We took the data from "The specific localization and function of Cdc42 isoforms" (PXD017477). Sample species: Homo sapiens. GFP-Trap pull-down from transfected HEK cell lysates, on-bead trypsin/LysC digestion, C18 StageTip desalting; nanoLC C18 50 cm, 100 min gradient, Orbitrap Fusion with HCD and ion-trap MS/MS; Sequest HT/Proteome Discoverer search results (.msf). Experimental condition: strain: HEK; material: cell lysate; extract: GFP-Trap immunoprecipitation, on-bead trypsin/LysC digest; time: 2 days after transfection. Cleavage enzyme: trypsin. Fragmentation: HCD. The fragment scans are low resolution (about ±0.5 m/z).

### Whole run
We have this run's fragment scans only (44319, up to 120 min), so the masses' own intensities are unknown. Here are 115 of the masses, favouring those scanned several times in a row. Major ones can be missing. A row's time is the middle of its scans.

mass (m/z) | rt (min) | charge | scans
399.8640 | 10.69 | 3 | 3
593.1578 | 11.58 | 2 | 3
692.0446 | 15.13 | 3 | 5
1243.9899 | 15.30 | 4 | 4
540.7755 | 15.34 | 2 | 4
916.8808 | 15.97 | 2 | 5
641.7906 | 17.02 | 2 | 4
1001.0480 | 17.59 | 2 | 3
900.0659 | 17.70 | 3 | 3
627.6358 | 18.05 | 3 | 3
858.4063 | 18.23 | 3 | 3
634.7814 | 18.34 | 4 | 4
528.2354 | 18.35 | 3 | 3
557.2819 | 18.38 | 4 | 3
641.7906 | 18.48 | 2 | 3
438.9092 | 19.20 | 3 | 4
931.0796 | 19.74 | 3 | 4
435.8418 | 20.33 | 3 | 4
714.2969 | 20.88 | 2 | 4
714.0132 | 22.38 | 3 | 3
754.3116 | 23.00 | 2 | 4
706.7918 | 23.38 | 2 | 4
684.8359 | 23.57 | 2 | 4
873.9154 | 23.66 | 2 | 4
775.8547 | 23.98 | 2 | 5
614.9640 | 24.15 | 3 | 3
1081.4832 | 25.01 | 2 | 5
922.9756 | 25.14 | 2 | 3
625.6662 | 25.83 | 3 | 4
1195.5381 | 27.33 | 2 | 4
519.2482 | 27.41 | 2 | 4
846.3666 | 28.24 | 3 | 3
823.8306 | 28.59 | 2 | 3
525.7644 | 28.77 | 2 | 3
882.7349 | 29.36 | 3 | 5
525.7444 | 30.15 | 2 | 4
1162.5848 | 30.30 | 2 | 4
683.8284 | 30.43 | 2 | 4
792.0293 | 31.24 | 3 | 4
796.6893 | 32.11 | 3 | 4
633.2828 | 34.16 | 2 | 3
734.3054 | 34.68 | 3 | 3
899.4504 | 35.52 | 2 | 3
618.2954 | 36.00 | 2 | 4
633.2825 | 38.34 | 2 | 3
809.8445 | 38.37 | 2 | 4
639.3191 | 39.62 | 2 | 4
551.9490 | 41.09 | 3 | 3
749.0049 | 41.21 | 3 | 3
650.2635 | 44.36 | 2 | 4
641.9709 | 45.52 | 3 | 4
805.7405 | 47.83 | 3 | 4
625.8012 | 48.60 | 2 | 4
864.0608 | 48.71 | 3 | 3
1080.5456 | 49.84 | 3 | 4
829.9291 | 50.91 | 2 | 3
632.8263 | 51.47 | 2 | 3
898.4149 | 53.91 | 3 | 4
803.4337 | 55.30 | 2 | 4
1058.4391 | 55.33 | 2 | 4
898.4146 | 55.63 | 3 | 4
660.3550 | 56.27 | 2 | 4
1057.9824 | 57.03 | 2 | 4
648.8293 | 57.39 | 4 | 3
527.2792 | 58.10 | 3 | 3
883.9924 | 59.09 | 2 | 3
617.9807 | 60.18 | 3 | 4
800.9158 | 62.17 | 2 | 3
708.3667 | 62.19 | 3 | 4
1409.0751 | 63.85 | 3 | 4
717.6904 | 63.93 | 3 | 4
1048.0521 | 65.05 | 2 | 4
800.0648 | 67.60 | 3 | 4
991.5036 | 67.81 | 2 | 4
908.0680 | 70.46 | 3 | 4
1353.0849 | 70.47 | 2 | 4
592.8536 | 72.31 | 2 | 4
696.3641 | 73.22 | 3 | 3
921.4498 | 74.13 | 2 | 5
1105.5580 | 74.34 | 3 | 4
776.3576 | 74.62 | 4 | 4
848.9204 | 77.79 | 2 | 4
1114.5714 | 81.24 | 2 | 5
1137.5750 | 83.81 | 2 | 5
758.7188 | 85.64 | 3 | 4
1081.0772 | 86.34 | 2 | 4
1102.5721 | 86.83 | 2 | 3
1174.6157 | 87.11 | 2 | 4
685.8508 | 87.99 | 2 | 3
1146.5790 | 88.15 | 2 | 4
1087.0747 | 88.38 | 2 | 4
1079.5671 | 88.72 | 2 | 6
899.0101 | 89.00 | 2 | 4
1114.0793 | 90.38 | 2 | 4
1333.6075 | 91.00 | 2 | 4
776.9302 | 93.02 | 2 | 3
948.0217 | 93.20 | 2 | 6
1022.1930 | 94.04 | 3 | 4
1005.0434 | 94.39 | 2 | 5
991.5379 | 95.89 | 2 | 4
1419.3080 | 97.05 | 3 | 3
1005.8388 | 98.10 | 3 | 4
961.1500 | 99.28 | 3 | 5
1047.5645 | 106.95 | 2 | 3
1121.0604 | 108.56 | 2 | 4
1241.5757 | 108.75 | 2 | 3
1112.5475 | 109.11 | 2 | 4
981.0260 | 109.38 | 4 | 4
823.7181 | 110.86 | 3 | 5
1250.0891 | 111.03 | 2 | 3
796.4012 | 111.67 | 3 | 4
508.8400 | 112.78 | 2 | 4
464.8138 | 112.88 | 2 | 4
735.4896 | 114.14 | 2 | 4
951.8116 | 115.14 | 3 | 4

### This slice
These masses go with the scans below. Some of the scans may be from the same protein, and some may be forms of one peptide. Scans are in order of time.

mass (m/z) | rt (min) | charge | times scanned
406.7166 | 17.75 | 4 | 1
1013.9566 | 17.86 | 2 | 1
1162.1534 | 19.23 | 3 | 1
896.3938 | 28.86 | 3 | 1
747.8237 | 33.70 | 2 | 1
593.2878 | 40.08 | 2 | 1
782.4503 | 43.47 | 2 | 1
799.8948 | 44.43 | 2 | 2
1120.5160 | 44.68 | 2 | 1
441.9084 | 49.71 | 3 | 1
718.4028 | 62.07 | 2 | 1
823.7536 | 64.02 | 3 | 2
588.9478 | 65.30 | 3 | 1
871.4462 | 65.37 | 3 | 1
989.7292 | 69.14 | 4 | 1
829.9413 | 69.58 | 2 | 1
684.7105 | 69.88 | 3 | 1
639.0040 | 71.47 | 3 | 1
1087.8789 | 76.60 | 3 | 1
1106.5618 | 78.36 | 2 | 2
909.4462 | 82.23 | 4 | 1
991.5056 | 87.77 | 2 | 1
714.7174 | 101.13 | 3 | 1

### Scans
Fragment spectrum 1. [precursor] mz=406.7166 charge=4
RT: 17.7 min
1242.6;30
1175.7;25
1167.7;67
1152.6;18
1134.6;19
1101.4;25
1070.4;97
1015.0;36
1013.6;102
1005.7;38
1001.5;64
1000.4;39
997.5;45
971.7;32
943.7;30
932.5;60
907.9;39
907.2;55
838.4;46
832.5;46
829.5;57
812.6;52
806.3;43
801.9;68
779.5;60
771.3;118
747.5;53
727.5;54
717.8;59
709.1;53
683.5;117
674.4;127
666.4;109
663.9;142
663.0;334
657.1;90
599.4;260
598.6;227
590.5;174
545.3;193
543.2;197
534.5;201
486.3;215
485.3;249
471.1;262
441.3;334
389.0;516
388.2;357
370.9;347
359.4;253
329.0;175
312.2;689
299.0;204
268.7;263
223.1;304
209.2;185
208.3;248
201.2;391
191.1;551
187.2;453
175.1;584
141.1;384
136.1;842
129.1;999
Peak identities: 175.1: y1, 312.2: y2, 441.3: y3, 683.5: y5, 534.5: y8++, 598.6: y9++, 663.0: y10++, 187.2: b2, 471.1: b8++, 1070.4: b9, 657.1: b11++, 666.4: y5-NH3
Putative IDs:
  ADLKERVEELEHR, probability 0.99
From: Golgin subfamily A member 2 (GOLGA2, Q08379)

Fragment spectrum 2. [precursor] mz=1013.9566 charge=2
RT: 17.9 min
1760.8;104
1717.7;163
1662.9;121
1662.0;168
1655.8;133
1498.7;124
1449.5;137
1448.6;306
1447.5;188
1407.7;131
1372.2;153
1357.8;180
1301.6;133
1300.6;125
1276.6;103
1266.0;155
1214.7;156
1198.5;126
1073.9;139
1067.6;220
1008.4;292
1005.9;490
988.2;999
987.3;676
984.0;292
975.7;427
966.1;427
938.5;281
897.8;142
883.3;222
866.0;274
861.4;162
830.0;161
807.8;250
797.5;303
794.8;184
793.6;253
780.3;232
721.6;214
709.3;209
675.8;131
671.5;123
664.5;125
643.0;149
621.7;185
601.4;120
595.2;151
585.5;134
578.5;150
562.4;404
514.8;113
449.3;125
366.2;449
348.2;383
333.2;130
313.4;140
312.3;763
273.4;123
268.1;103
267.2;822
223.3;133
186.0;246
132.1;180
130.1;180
Peak identities: 312.3: y2, 595.2: y5, 709.3: y6, 938.5: y9, 1067.6: y10, 1447.5: y13, 1662.0: y15, 1760.8: y16, 267.2: b2, 366.2: b3, 797.5: b7, 348.2: b3-H2O, 449.3: b4-H2O, 562.4: b5-H2O, 1300.6: b12-H2O, 1301.6: b12-NH3, 780.3: y7 or b7-NH3, 1005.9: p-NH3++, 1662.9: y15 M+1
Putative IDs:
  HEVTICNYEASANPADHR, probability 0.90
From: PITH domain-containing protein 1 (PITHD1, Q9GZP4)

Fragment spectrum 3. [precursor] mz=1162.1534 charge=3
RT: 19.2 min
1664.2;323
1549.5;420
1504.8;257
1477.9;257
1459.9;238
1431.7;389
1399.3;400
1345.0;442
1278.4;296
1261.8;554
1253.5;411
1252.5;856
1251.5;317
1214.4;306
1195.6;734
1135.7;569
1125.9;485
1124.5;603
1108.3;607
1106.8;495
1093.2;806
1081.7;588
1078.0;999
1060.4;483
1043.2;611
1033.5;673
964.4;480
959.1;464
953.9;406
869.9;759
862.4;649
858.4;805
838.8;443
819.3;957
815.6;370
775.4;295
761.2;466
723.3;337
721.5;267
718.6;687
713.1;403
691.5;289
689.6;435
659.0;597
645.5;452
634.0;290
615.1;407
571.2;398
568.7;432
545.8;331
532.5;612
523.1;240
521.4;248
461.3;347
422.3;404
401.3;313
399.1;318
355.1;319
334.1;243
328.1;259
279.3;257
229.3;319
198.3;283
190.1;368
Peak identities: 461.3: y4, 532.5: y5, 819.3: y8, 1124.5: y11, 1195.6: y12, 1252.5: y13, 1033.5: y20++, 1261.8: y24++, 838.8: b17++, 1060.4: b12 or b21++, 1253.5: y13 M+1
Putative IDs:
  KEGGGDSSASSPTEEEQEQGEIGACSDEGTAQEGK, probability 0.90
From: MARCKS-related protein (MARCKSL1, P49006)

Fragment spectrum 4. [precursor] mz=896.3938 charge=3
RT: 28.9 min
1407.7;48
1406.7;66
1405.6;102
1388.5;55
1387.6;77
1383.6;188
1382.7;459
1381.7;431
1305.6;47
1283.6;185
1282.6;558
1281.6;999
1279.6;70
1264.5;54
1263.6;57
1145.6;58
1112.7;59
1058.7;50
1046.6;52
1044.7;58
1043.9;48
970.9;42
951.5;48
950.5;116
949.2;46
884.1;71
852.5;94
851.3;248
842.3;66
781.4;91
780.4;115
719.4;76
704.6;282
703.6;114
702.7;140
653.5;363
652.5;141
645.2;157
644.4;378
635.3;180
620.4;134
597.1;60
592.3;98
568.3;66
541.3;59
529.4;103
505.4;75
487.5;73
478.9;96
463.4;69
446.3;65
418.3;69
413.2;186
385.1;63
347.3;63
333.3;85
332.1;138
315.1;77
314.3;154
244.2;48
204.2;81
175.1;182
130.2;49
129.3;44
Peak identities: 175.1: y1, 704.6: y20++, 719.4: b8, 1279.6: b16, 644.4: b7-H2O, 1405.6: b18-H2O, 645.2: b7-H2O M+1, 1406.7: b18-H2O M+1
Putative IDs:
  IGSGFLSGGGGTGSSGGSGSGGGGSGGGGGGGSSGR, probability 0.60
From: Zinc finger protein 281 (ZNF281, Q9Y2X9), if the peptide is right

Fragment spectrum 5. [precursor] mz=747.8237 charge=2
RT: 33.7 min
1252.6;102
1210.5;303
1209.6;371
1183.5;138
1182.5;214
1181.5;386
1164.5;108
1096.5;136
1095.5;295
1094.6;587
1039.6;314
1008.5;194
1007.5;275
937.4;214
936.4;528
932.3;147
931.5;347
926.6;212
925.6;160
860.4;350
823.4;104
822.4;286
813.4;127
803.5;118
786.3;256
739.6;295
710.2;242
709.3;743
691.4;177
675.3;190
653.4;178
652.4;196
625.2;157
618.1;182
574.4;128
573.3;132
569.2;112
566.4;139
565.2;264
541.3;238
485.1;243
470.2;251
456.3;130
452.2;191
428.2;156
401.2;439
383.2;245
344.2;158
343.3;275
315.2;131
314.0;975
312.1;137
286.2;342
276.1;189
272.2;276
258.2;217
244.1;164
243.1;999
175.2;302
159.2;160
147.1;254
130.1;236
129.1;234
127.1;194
Peak identities: 147.1: y1, 276.1: y2, 565.2: y5, 652.4: y6, 709.3: y7, 822.4: y8, 936.4: y9, 1007.5: y10, 1094.6: y11, 1181.5: y12, 1252.6: y13, 243.1: b2, 314.0: b3, 401.2: b4, 786.3: b8, 129.1: y1-H2O, 130.1: y1-NH3, 258.2: y2-H2O, 1164.5: y12-NH3, 383.2: b4-H2O, 470.2: b5-H2O, 541.3: b6-H2O, 286.2: a3, 710.2: y7 M+1, 823.4: y8 M+1, 937.4: y9 M+1, 1008.5: y10 M+1, 1095.5: y11 M+1, 1182.5: y12 M+1
Putative IDs:
  [+42.0106]-AEASSANLGSGCEEK, probability 0.90
From: Polyamine-modulated factor 1 (PMF1, Q6P1K2)

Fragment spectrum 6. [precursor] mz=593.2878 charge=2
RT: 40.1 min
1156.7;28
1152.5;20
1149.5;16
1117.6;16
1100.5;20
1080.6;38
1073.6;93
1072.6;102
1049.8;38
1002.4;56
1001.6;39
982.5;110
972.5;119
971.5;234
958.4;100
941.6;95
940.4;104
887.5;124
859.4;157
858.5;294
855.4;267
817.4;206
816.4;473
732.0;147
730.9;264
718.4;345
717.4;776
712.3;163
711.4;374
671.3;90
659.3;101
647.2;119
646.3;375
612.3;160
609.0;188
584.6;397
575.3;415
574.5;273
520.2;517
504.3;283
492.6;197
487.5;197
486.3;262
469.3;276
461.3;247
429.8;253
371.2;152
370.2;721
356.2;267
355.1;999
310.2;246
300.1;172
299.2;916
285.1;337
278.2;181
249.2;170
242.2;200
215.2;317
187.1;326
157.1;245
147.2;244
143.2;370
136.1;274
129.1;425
Peak identities: 278.2: y2, 504.3: y4, 575.3: y5, 646.3: y6, 717.4: y7, 816.4: y8, 887.5: y9, 1001.6: y11, 1072.6: y12, 242.2: b3, 299.2: b4, 370.2: b5, 469.3: b6, 486.3: y4-H2O, 157.1: a2 or y1-H2O, 584.6: p-H2O++, 371.2: b5 M+1, 647.2: y6 M+1, 718.4: y7 M+1, 817.4: y8 M+1
Putative IDs:
  [+42.0106]-AAGGAVAAAPECR, probability 0.90
From: Muskelin (MKLN1, Q9UL63)

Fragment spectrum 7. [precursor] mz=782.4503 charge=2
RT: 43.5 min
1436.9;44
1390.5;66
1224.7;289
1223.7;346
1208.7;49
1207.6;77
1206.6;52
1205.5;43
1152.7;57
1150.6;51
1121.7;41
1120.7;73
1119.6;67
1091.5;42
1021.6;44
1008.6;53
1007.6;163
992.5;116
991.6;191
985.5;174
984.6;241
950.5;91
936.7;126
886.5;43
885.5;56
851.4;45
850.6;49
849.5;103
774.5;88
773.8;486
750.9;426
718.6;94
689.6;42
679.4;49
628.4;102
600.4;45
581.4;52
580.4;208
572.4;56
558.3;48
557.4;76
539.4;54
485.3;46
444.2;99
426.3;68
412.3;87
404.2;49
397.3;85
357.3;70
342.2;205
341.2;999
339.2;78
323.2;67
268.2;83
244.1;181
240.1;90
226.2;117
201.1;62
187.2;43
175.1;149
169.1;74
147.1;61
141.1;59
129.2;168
Peak identities: 147.1: y1, 244.1: y2, 341.2: y3, 412.3: y4, 580.4: y6, 679.4: y7, 849.5: y9, 936.7: y10, 1007.6: y11, 1120.7: y12, 1207.6: y13, 718.6: y15++, 226.2: b2, 357.3: b3, 444.2: b4, 557.4: b5, 628.4: b6, 885.5: b9, 984.6: b10, 1152.7: b12, 1223.7: b13, 129.2: y1-H2O, 323.2: y3-H2O, 339.2: b3-H2O, 426.3: b4-H2O, 539.4: b5-H2O, 1206.6: b13-NH3, 600.4: a6, 773.8: p-H2O++, 581.4: y6 M+1, 850.6: y9 M+1, 985.5: b10 M+1, 1008.6: y11 M+1, 1121.7: y12 M+1, 1208.7: y13 M+1, 1224.7: b13 M+1
Putative IDs:
  KPMSLASGLVPAAPPK, probability 0.99
From: Microtubule-associated protein 4 (MAP4, P27816)

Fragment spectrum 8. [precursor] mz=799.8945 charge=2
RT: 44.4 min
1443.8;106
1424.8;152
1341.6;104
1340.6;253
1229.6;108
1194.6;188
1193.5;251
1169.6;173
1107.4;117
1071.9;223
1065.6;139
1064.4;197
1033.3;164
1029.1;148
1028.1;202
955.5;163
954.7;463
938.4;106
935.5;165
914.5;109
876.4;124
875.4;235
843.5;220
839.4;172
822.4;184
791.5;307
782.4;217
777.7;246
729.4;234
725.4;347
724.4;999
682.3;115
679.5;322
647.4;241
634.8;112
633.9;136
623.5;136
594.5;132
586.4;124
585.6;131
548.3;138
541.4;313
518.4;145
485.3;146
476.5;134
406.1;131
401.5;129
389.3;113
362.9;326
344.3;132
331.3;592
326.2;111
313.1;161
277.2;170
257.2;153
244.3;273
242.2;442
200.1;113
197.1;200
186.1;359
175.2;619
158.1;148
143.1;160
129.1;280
Peak identities: 175.2: y1, 331.3: y2, 623.5: y4, 724.4: y5, 839.4: y6, 541.4: y8++, 679.5: y10++, 143.1: b2, 242.2: b3, 389.3: b4, 518.4: b5, 647.4: b6, 875.4: b8, 1424.8: b12, 158.1: y1-NH3, 822.4: y6-NH3, 935.5: y7-NH3, 1193.5: y9-NH3, 725.4: y5 M+1, 876.4: b8 M+1, 1194.6: y9-NH3 M+1
Putative IDs:
  AAVFEEIDTYERR, probability 0.99
From: Enhancer of mRNA-decapping protein 3 (EDC3, Q96F86)

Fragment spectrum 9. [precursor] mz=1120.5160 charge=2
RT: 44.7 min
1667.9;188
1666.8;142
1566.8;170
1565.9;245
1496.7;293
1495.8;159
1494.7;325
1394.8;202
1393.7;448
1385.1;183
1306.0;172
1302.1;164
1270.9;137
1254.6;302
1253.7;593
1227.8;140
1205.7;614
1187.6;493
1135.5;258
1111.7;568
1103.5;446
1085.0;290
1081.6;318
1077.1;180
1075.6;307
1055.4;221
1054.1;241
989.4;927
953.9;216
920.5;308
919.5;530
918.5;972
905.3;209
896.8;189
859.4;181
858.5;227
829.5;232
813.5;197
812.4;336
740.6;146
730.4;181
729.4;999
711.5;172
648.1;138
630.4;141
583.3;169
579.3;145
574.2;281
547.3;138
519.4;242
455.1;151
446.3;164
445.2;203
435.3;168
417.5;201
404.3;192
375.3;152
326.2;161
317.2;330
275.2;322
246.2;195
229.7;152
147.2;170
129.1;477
Peak identities: 147.2: y1, 275.2: y2, 404.3: y3, 519.4: y4, 729.4: y6, 858.5: y7, 1205.7: y10, 1393.7: y12, 1494.7: y13, 1565.9: y14, 1666.8: y15, 246.2: b2, 317.2: b3, 445.2: b4, 574.2: b5, 1253.7: b12, 129.1: y1-H2O, 711.5: y6-H2O, 829.5: b8-H2O, 1111.7: p-H2O++, 730.4: y6 M+1, 1254.6: b12 M+1, 1394.8: y12 M+1, 1495.8: y13 M+1, 1566.8: y14 M+1
Putative IDs:
  MNAQETATGMAFEEPIDEKK, probability 0.99
From: 17S U2 SnRNP complex component HTATSF1 (HTATSF1, O43719)

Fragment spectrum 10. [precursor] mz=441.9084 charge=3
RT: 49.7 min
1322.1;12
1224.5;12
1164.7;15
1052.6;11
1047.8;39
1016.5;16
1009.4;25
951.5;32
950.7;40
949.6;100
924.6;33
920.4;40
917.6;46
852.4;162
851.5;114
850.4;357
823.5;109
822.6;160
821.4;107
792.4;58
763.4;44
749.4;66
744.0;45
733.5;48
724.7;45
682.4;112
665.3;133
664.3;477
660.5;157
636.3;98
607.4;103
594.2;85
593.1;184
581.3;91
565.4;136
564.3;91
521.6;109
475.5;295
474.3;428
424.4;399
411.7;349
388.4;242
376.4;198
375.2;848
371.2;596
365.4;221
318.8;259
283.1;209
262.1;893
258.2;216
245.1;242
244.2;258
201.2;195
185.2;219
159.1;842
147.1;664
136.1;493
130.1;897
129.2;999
Peak identities: 147.1: y1, 201.2: y5+++, 850.4: y7, 318.8: y8+++, 371.2: b3, 474.3: b4, 821.4: b7, 129.2: y1-H2O, 258.2: b2 or y2-NH3, 851.5: y7 M+1
Putative IDs:
  EQLCIHPEVKK, probability 0.85
From: Regulator of telomere elongation helicase 1 (RTEL1, Q9NZ71)

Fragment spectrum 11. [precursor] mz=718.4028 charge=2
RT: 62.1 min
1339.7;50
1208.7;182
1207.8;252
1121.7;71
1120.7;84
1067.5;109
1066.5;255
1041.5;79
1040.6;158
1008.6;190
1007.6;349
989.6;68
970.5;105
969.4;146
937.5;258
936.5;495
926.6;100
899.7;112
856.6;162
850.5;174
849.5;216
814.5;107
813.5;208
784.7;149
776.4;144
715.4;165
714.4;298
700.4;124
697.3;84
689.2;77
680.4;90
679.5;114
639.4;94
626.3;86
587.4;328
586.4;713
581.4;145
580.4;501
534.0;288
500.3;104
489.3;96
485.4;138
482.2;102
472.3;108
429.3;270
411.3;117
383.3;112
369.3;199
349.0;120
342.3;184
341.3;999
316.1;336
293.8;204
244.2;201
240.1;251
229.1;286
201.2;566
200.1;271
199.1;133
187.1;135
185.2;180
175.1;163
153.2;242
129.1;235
Compared with scan 7, this peptide measures about 128.10 Da lighter. Shared peaks include that scan's y3, y6, y7, y9, y10, y11, y12 and y13. Shifted by that mass: that scan's b3 to 229.1 (b2 here), b4 to 316.1 (b3 here), b5 to 429.3 (b4 here), b6 to 500.3 (b5 here), b10 to 856.6 (b9 here).
Peak identities: 244.2: y2, 341.3: y3, 580.4: y6, 679.5: y7, 849.5: y9, 936.5: y10, 1007.6: y11, 1120.7: y12, 1207.8: y13, 229.1: b2, 316.1: b3, 429.3: b4, 500.3: b5, 856.6: b9, 129.1: y1-H2O, 989.6: y11-H2O, 411.3: b4-H2O, 482.2: b5-H2O, 626.3: b7-H2O, 201.2: a2, 472.3: a5, 581.4: y6 M+1, 937.5: y10 M+1, 1008.6: y11 M+1, 1121.7: y12 M+1, 1208.7: y13 M+1
Putative IDs:
  PMSLASGLVPAAPPK, probability 0.99
From: Microtubule-associated protein 4 (MAP4, P27816)

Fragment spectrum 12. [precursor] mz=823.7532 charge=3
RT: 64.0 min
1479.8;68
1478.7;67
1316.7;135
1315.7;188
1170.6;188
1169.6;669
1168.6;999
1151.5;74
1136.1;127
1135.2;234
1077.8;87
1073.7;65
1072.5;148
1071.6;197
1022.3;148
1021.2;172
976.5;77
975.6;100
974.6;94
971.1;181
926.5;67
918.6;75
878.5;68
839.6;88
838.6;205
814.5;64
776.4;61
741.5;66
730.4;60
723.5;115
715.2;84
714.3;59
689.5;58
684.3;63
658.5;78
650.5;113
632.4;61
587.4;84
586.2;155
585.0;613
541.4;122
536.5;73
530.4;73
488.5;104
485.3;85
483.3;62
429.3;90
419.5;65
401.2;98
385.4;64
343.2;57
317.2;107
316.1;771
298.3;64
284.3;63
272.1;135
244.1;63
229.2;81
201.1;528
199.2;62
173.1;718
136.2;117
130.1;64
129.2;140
Peak identities: 632.4: y5, 974.6: y9, 1071.6: y10, 536.5: y10++, 1168.6: y11, 585.0: y11++, 1315.7: y12, 658.5: y12++, 1478.7: y13, 1021.2: y19++, 1077.8: y20++, 1135.2: y21++, 201.1: b2, 316.1: b3, 429.3: b4, 530.4: b5, 129.2: y1-H2O, 1151.5: y11-NH3, 298.3: b3-H2O, 173.1: a2, 401.2: a4, 136.2: Y immonium, 1072.5: y10 M+1, 1169.6: y11 M+1, 1316.7: y12 M+1, 1479.8: y13 M+1
Putative IDs:
  SLDITTSTTAYFPPGATLNNKEK, probability 0.90
From: DnaJ homolog subfamily C member 10 (DNAJC10, Q8IXB1)

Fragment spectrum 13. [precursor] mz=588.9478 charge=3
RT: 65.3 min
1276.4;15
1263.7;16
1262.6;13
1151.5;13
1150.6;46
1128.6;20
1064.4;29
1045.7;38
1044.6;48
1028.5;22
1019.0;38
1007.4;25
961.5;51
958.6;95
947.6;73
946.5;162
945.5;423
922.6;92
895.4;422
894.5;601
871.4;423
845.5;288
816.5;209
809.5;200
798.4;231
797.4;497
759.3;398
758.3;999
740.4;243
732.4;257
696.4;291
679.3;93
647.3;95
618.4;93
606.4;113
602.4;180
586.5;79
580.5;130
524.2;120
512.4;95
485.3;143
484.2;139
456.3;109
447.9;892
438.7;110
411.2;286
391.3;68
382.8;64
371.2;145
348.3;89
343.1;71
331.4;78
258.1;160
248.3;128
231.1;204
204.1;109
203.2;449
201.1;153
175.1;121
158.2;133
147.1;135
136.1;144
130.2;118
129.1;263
Peak identities: 147.1: y1, 248.3: y2, 411.2: y3, 524.2: y4, 740.4: y6, 797.4: y7, 894.5: y8, 447.9: y8++, 512.4: b5, 758.3: b7, 871.4: b8, 1128.6: b11, 129.1: y1-H2O, 231.1: y2-NH3, 618.4: y11-H2O++, 1007.4: b10-H2O, 484.2: a5, 136.1: Y immonium, 759.3: b7 M+1, 798.4: y7 M+1, 895.4: y8 M+1
Putative IDs:
  TGDHTMDIPGCLLYTK, probability 0.90
From: Queuine tRNA-ribosyltransferase accessory subunit 2 (QTRT2, Q9H974)

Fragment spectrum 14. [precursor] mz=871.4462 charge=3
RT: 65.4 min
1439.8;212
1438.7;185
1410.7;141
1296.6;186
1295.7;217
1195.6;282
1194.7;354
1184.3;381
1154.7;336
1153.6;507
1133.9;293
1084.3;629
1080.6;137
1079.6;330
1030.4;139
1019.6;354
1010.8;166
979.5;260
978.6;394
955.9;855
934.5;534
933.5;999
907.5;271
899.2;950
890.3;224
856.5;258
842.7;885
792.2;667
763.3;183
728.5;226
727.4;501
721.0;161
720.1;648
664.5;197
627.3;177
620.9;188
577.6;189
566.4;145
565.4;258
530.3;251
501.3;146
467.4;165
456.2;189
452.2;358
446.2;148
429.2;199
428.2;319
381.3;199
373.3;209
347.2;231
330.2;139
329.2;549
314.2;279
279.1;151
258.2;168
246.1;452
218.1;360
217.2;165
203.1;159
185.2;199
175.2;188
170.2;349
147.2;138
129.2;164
Peak identities: 175.2: y1, 373.3: y3, 501.3: y4, 727.4: y6, 856.5: y7, 1153.6: y10, 577.6: y10++, 620.9: y11++, 1438.7: y13, 720.1: y13++, 763.3: y14++, 792.2: y15++, 842.7: y16++, 899.2: y17++, 955.9: y18++, 1019.6: y19++, 1084.3: y20++, 1133.9: y21++, 1184.3: y22++, 246.1: b2, 347.2: b3, 446.2: b4, 1030.4: b9, 258.2: y2-H2O, 1010.8: y19-H2O++, 329.2: b3-H2O, 428.2: b4-H2O, 627.3: b12-H2O++, 218.1: a2, 728.5: y6 M+1, 1154.7: y10 M+1
Putative IDs:
  NMTVEQLLTGSPTSPTVEPEKPTR, probability 0.99
From: (E3-independent) E2 ubiquitin-conjugating enzyme (UBE2O, Q9C0C9)

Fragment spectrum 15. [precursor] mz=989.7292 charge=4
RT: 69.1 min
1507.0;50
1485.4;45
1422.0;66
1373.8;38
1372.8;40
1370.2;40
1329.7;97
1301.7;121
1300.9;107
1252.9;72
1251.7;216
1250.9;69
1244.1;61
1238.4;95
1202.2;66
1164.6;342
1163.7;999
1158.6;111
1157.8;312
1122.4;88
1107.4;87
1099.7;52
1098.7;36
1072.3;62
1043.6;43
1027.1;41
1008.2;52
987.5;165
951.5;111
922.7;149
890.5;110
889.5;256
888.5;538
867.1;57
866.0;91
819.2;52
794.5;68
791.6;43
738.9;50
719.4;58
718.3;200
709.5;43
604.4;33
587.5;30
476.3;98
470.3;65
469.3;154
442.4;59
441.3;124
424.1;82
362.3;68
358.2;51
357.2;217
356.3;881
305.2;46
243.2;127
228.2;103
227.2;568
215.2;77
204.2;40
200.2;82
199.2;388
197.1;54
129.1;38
Peak identities: 204.2: y2, 305.2: y3, 362.3: y4, 476.3: y5, 604.4: y6, 718.3: y7, 888.5: y9, 987.5: y10, 794.5: y17++, 227.2: b2, 356.3: b3, 469.3: b4, 1485.4: b29++, 1251.7: b37+++, 129.1: y1-H2O, 199.2: a2, 441.3: a4, 357.2: b3 M+1, 470.3: b4 M+1, 719.4: y7 M+1, 889.5: y9 M+1
Putative IDs:
  ILEIPGPGDNQHFGDLHQTELGPSGAGCQVGINQNGTGK, probability 0.90
From: Enhancer of mRNA-decapping protein 3 (EDC3, Q96F86)

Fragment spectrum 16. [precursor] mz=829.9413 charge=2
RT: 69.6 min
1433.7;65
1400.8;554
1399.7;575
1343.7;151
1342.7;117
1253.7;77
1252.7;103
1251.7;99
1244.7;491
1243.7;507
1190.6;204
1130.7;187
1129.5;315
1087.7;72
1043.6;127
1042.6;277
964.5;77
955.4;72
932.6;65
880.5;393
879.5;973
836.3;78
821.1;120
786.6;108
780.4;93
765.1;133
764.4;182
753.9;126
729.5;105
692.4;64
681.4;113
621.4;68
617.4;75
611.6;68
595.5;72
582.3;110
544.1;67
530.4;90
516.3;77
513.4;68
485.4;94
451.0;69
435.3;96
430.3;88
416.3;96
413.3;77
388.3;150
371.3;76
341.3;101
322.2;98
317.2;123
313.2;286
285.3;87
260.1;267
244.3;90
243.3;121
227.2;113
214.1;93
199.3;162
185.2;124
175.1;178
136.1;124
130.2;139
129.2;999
Peak identities: 175.1: y1, 322.2: y2, 435.3: y3, 582.3: y4, 879.5: y7, 1042.6: y8, 1129.5: y9, 1243.7: y10, 1342.7: y11, 1399.7: y12, 260.1: b2, 317.2: b3, 416.3: b4, 530.4: b5, 617.4: b6, 780.4: b7, 964.5: b9, 388.3: a4, 764.4: y6-H2O or y13++, 821.1: p-H2O++, 136.1: Y immonium, 880.5: y7 M+1, 1043.6: y8 M+1, 1130.7: y9 M+1, 1244.7: y10 M+1, 1400.8: y12 M+1
Putative IDs:
  MKGVNSYPSLFIFR, probability 0.99
From: DnaJ homolog subfamily C member 10 (DNAJC10, Q8IXB1)

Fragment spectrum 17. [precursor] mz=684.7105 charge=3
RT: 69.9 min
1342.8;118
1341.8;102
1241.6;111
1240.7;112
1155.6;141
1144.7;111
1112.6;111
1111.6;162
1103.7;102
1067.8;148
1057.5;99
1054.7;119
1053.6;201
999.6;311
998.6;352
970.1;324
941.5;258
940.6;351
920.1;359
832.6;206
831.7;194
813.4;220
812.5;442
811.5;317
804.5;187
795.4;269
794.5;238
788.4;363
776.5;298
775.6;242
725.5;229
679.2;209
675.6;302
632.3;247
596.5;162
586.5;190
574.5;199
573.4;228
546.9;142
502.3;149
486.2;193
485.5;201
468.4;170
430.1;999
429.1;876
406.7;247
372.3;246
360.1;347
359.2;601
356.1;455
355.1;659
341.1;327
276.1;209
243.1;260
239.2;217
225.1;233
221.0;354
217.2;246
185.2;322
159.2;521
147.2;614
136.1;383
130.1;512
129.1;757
Peak identities: 147.2: y1, 276.1: y2, 502.3: y4, 573.4: y5, 811.5: y7, 940.6: y8, 1053.6: y9, 486.2: y12+++, 920.1: y15++, 596.5: b5, 725.5: b6, 812.5: b7, 406.7: b7++, 998.6: b8, 1111.6: b9, 1240.7: b10, 1341.8: b11, 775.6: b13++, 129.1: y1-H2O, 372.3: y3-NH3, 795.4: b7-NH3, 185.2: a2, 794.5: b7-H2O or y7-NH3, 159.2: W immonium, 813.4: b7 M+1, 941.5: y8 M+1, 1054.7: y9 M+1, 1112.6: b9 M+1
Putative IDs:
  LVNRIESWLETHALLEK via the M+1 peak, probability 0.25
From: (E3-independent) E2 ubiquitin-conjugating enzyme (UBE2O, Q9C0C9), if the peptide is right

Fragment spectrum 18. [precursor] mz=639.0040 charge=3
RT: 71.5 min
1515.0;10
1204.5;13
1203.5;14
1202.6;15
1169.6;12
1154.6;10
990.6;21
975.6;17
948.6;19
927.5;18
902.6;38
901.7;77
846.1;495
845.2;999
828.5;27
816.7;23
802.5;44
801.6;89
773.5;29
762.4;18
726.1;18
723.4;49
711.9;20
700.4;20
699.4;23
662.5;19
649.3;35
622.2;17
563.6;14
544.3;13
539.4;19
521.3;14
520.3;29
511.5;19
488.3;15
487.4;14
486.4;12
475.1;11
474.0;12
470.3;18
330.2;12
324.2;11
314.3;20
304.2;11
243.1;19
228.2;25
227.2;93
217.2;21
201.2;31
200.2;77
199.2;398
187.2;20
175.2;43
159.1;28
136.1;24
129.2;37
Peak identities: 175.2: y1, 520.3: y4, 649.3: y5, 990.6: y8, 1202.6: y10, 723.4: y12++, 801.6: y14++, 845.2: y15++, 901.7: y16++, 227.2: b2, 314.3: b3, 470.3: b5, 199.2: a2
Putative IDs:
  LISGVSRPDEVLECIER, probability 0.90
From: Queuine tRNA-ribosyltransferase accessory subunit 2 (QTRT2, Q9H974)

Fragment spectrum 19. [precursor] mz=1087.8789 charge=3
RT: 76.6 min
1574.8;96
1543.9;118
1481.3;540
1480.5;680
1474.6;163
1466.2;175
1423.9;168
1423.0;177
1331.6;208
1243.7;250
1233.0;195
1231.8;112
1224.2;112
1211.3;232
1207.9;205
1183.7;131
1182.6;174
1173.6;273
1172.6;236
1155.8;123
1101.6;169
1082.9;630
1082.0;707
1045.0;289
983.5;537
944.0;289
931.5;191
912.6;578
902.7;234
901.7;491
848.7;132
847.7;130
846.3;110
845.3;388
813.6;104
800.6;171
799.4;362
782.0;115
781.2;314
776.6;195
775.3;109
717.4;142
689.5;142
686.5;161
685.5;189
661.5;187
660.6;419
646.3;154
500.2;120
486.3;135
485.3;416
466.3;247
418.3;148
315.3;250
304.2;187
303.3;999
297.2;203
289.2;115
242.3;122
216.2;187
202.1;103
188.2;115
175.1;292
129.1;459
Peak identities: 175.1: y1, 685.5: y5, 1101.6: y9, 1172.6: y10, 1243.7: y11, 799.4: b7, 912.6: b8, 983.5: b9, 781.2: b14++, 845.3: b15++, 901.7: b16++, 1231.8: b23++, 717.4: b13++ or y19+++, 1082.0: p-H2O+++
Putative IDs:
  RVEELGDLAQ[Deamidated]AHIQQLSEAAGEDDHFLIR, probability 0.50
  RVEELGDLAQAHIQQLSEAAGEDDHFLIR via the M+1 peak, probability 0.25
  RVEELGDLAQAHIQ[Deamidated]QLSEAAGEDDHFLIR, probability 0.10
  RVEELGDLAQAHIQQ[Deamidated]LSEAAGEDDHFLIR, probability 0.05
From: RAB7A-interacting MON1-CCZ1 complex subunit 1 (RIMOC1, A6NDU8)

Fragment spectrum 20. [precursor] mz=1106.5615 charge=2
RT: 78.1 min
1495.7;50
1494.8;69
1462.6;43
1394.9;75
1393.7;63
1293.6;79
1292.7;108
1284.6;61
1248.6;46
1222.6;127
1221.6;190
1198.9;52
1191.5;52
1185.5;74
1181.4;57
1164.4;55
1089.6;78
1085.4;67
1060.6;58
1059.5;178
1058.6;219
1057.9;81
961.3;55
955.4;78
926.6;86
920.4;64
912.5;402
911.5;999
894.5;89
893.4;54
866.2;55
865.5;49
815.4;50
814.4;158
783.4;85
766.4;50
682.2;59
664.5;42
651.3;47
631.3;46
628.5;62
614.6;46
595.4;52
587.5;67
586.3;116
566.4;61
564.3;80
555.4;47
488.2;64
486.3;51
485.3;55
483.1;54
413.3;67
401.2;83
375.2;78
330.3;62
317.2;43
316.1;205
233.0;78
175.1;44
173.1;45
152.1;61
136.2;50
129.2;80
Relative to scan 12, the neutral mass is about 257.13 Da lighter. The peaks in common include scan 12's b3. Moved by the same mass: that scan's y5 to 375.2 (y3 here), y10 to 814.4 (y8 here), y11 to 911.5 (y9 here), y12 to 1058.6 (y10 here), y13 to 1221.6 (y11 here).
Peak identities: 375.2: y3, 488.2: y4, 814.4: y8, 911.5: y9, 1058.6: y10, 1221.6: y11, 1292.7: y12, 1393.7: y13, 1494.8: y14, 316.1: b3, 631.3: b6, 920.4: b9, 129.2: y1-H2O, 894.5: y9-NH3, 1284.6: b12-NH3, 173.1: a2, 401.2: a4, 136.2: Y immonium, 815.4: y8 M+1, 912.5: y9 M+1, 1059.5: y10 M+1, 1222.6: y11 M+1, 1293.6: y12 M+1
Putative IDs:
  SLDITTSTTAYFPPGATLNNK, probability 0.99
From: DnaJ homolog subfamily C member 10 (DNAJC10, Q8IXB1)

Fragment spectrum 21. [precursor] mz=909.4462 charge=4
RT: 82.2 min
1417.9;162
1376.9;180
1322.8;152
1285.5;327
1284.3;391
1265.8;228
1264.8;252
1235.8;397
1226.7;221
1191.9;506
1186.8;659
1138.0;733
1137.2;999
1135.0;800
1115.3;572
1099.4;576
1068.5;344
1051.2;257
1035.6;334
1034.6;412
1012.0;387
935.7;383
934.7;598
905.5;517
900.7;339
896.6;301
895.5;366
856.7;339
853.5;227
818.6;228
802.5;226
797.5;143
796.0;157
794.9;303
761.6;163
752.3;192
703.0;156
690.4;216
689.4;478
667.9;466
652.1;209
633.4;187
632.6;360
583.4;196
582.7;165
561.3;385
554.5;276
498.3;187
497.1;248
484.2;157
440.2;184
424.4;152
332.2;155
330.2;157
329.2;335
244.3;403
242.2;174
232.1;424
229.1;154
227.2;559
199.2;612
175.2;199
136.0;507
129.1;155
Peak identities: 175.2: y1, 232.1: y2, 561.3: y5, 689.4: y6, 802.5: y7, 905.5: y8, 1068.5: y9, 1186.8: y21++, 1235.8: y22++, 1264.8: y23++, 1012.0: y27+++, 1099.4: y29+++, 1137.2: y30+++, 227.2: b2, 895.5: b7, 497.1: b8++, 554.5: b9++, 582.7: b10++, 632.6: b11++, 667.9: b12++, 1226.7: b22++, 1284.3: b23++, 856.7: b23+++, 199.2: a2, 136.0: Y immonium, 690.4: y6 M+1
Putative IDs:
  LLLFDRHPDGVASVSFRDPEEADYCIQTLDGR, probability 0.90
From: 17S U2 SnRNP complex component HTATSF1 (HTATSF1, O43719)

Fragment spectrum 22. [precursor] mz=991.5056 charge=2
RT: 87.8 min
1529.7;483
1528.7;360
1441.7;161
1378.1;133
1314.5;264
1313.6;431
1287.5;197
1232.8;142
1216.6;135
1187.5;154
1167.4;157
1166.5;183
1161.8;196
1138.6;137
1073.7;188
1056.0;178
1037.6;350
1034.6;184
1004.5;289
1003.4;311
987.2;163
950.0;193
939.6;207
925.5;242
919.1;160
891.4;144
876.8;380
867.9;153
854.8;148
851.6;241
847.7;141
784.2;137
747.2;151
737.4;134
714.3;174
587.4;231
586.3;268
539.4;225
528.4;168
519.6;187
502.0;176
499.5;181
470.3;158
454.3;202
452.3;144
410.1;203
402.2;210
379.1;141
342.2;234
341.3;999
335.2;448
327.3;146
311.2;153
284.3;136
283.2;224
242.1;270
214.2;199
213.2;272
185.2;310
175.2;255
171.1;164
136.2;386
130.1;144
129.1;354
Peak identities: 335.2: y3, 737.4: y7, 851.6: y8, 1037.6: y9, 1166.5: y10, 1313.6: y11, 1441.7: y12, 1528.7: y13, 213.2: b2, 341.3: b3, 454.3: b4, 129.1: y1-H2O, 185.2: a2, 1167.4: y10 M+1, 1314.5: y11 M+1
Putative IDs:
  VIQISQFEWNSMALSTK, probability 0.99
From: FAST kinase domain-containing protein 1, mitochondrial (FASTKD1, Q53R41)

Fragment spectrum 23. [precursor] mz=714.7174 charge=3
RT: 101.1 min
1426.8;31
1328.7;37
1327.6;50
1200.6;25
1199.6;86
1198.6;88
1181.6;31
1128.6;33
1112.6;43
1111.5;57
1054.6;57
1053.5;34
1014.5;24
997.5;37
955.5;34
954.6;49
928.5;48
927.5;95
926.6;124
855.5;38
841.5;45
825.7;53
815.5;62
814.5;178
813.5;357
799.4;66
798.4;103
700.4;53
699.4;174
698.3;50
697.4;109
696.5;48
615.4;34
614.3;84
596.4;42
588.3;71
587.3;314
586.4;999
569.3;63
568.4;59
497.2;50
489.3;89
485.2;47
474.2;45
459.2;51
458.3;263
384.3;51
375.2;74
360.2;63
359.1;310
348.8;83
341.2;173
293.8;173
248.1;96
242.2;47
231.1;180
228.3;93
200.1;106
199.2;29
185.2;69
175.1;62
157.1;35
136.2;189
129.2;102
Peak identities: 813.5: y7, 926.6: y8, 458.3: b4, 129.2: y1-H2O, 569.3: b5-H2O, 1198.6: b10-H2O, 359.1: y6++ or b6++, 699.4: y6-NH3 or b6-NH3, 814.5: y7 M+1
Putative IDs:
  SWALEEWKEGLPTRALQK, probability 0.90
From: Centromere protein F (CENPF, P49454)

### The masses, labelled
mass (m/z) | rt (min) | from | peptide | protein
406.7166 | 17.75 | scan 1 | ADLKERVEELEHR | GOLGA2
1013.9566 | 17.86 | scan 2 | HEVTICNYEASANPADHR | PITHD1
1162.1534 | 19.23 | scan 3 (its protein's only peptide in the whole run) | KEGGGDSSASSPTEEEQEQGEIGACSDEGTAQEGK | MARCKSL1 (rests on one peptide)
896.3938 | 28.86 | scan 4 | IGSGFLSGGGGTGSSGGSGSGGGGSGGGGGGGSSGR (uncertain) | ZNF281, if the peptide is right
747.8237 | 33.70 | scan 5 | [+42.0106]-AEASSANLGSGCEEK | PMF1
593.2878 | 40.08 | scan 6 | [+42.0106]-AAGGAVAAAPECR | MKLN1
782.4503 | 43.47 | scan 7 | KPMSLASGLVPAAPPK | MAP4
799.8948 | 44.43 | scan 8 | AAVFEEIDTYERR | EDC3
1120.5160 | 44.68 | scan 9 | MNAQETATGMAFEEPIDEKK | HTATSF1
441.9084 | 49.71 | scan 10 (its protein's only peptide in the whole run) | EQLCIHPEVKK | RTEL1 (rests on one peptide)
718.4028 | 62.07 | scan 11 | PMSLASGLVPAAPPK | MAP4
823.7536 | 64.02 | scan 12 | SLDITTSTTAYFPPGATLNNKEK | DNAJC10
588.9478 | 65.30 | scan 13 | TGDHTMDIPGCLLYTK | QTRT2
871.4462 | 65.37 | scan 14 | NMTVEQLLTGSPTSPTVEPEKPTR | UBE2O
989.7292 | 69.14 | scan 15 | ILEIPGPGDNQHFGDLHQTELGPSGAGCQVGINQNGTGK | EDC3
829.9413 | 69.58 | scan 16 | MKGVNSYPSLFIFR | DNAJC10
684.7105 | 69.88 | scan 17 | LVNRIESWLETHALLEK via the M+1 peak (only a guess) | UBE2O, if the peptide is right
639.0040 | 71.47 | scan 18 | LISGVSRPDEVLECIER | QTRT2
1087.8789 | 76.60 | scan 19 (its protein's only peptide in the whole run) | RVEELGDLAQ[Deamidated]AHIQQLSEAAGEDDHFLIR (modification uncertain) | RIMOC1 (rests on one peptide)
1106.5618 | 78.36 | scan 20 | SLDITTSTTAYFPPGATLNNK | DNAJC10
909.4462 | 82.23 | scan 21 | LLLFDRHPDGVASVSFRDPEEADYCIQTLDGR | HTATSF1
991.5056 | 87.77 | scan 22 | VIQISQFEWNSMALSTK | FASTKD1
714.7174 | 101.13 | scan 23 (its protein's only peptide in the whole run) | SWALEEWKEGLPTRALQK | CENPF (rests on one peptide)

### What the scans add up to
- Scans 7 and 11: 2 peptides of Microtubule-associated protein 4 (MAP4, P27816). These scans cover residues 739-754 of its 1152 residues.
- Scans 8 and 15: 2 peptides of Enhancer of mRNA-decapping protein 3 (EDC3, Q96F86). These scans cover residues 64-102 and 216-228 of its 508 residues.
- Scans 9 and 21: 2 peptides of 17S U2 SnRNP complex component HTATSF1 (HTATSF1, O43719). These scans cover residues 304-335 and 411-430 of its 755 residues.
- Scans 12, 16 and 20: 3 peptides of DnaJ homolog subfamily C member 10 (DNAJC10, Q8IXB1). These scans cover residues 195-208 and 303-325 of its 793 residues.
- Scans 13 and 18: 2 peptides of Queuine tRNA-ribosyltransferase accessory subunit 2 (QTRT2, Q9H974). These scans cover residues 23-38 and 250-266 of its 415 residues.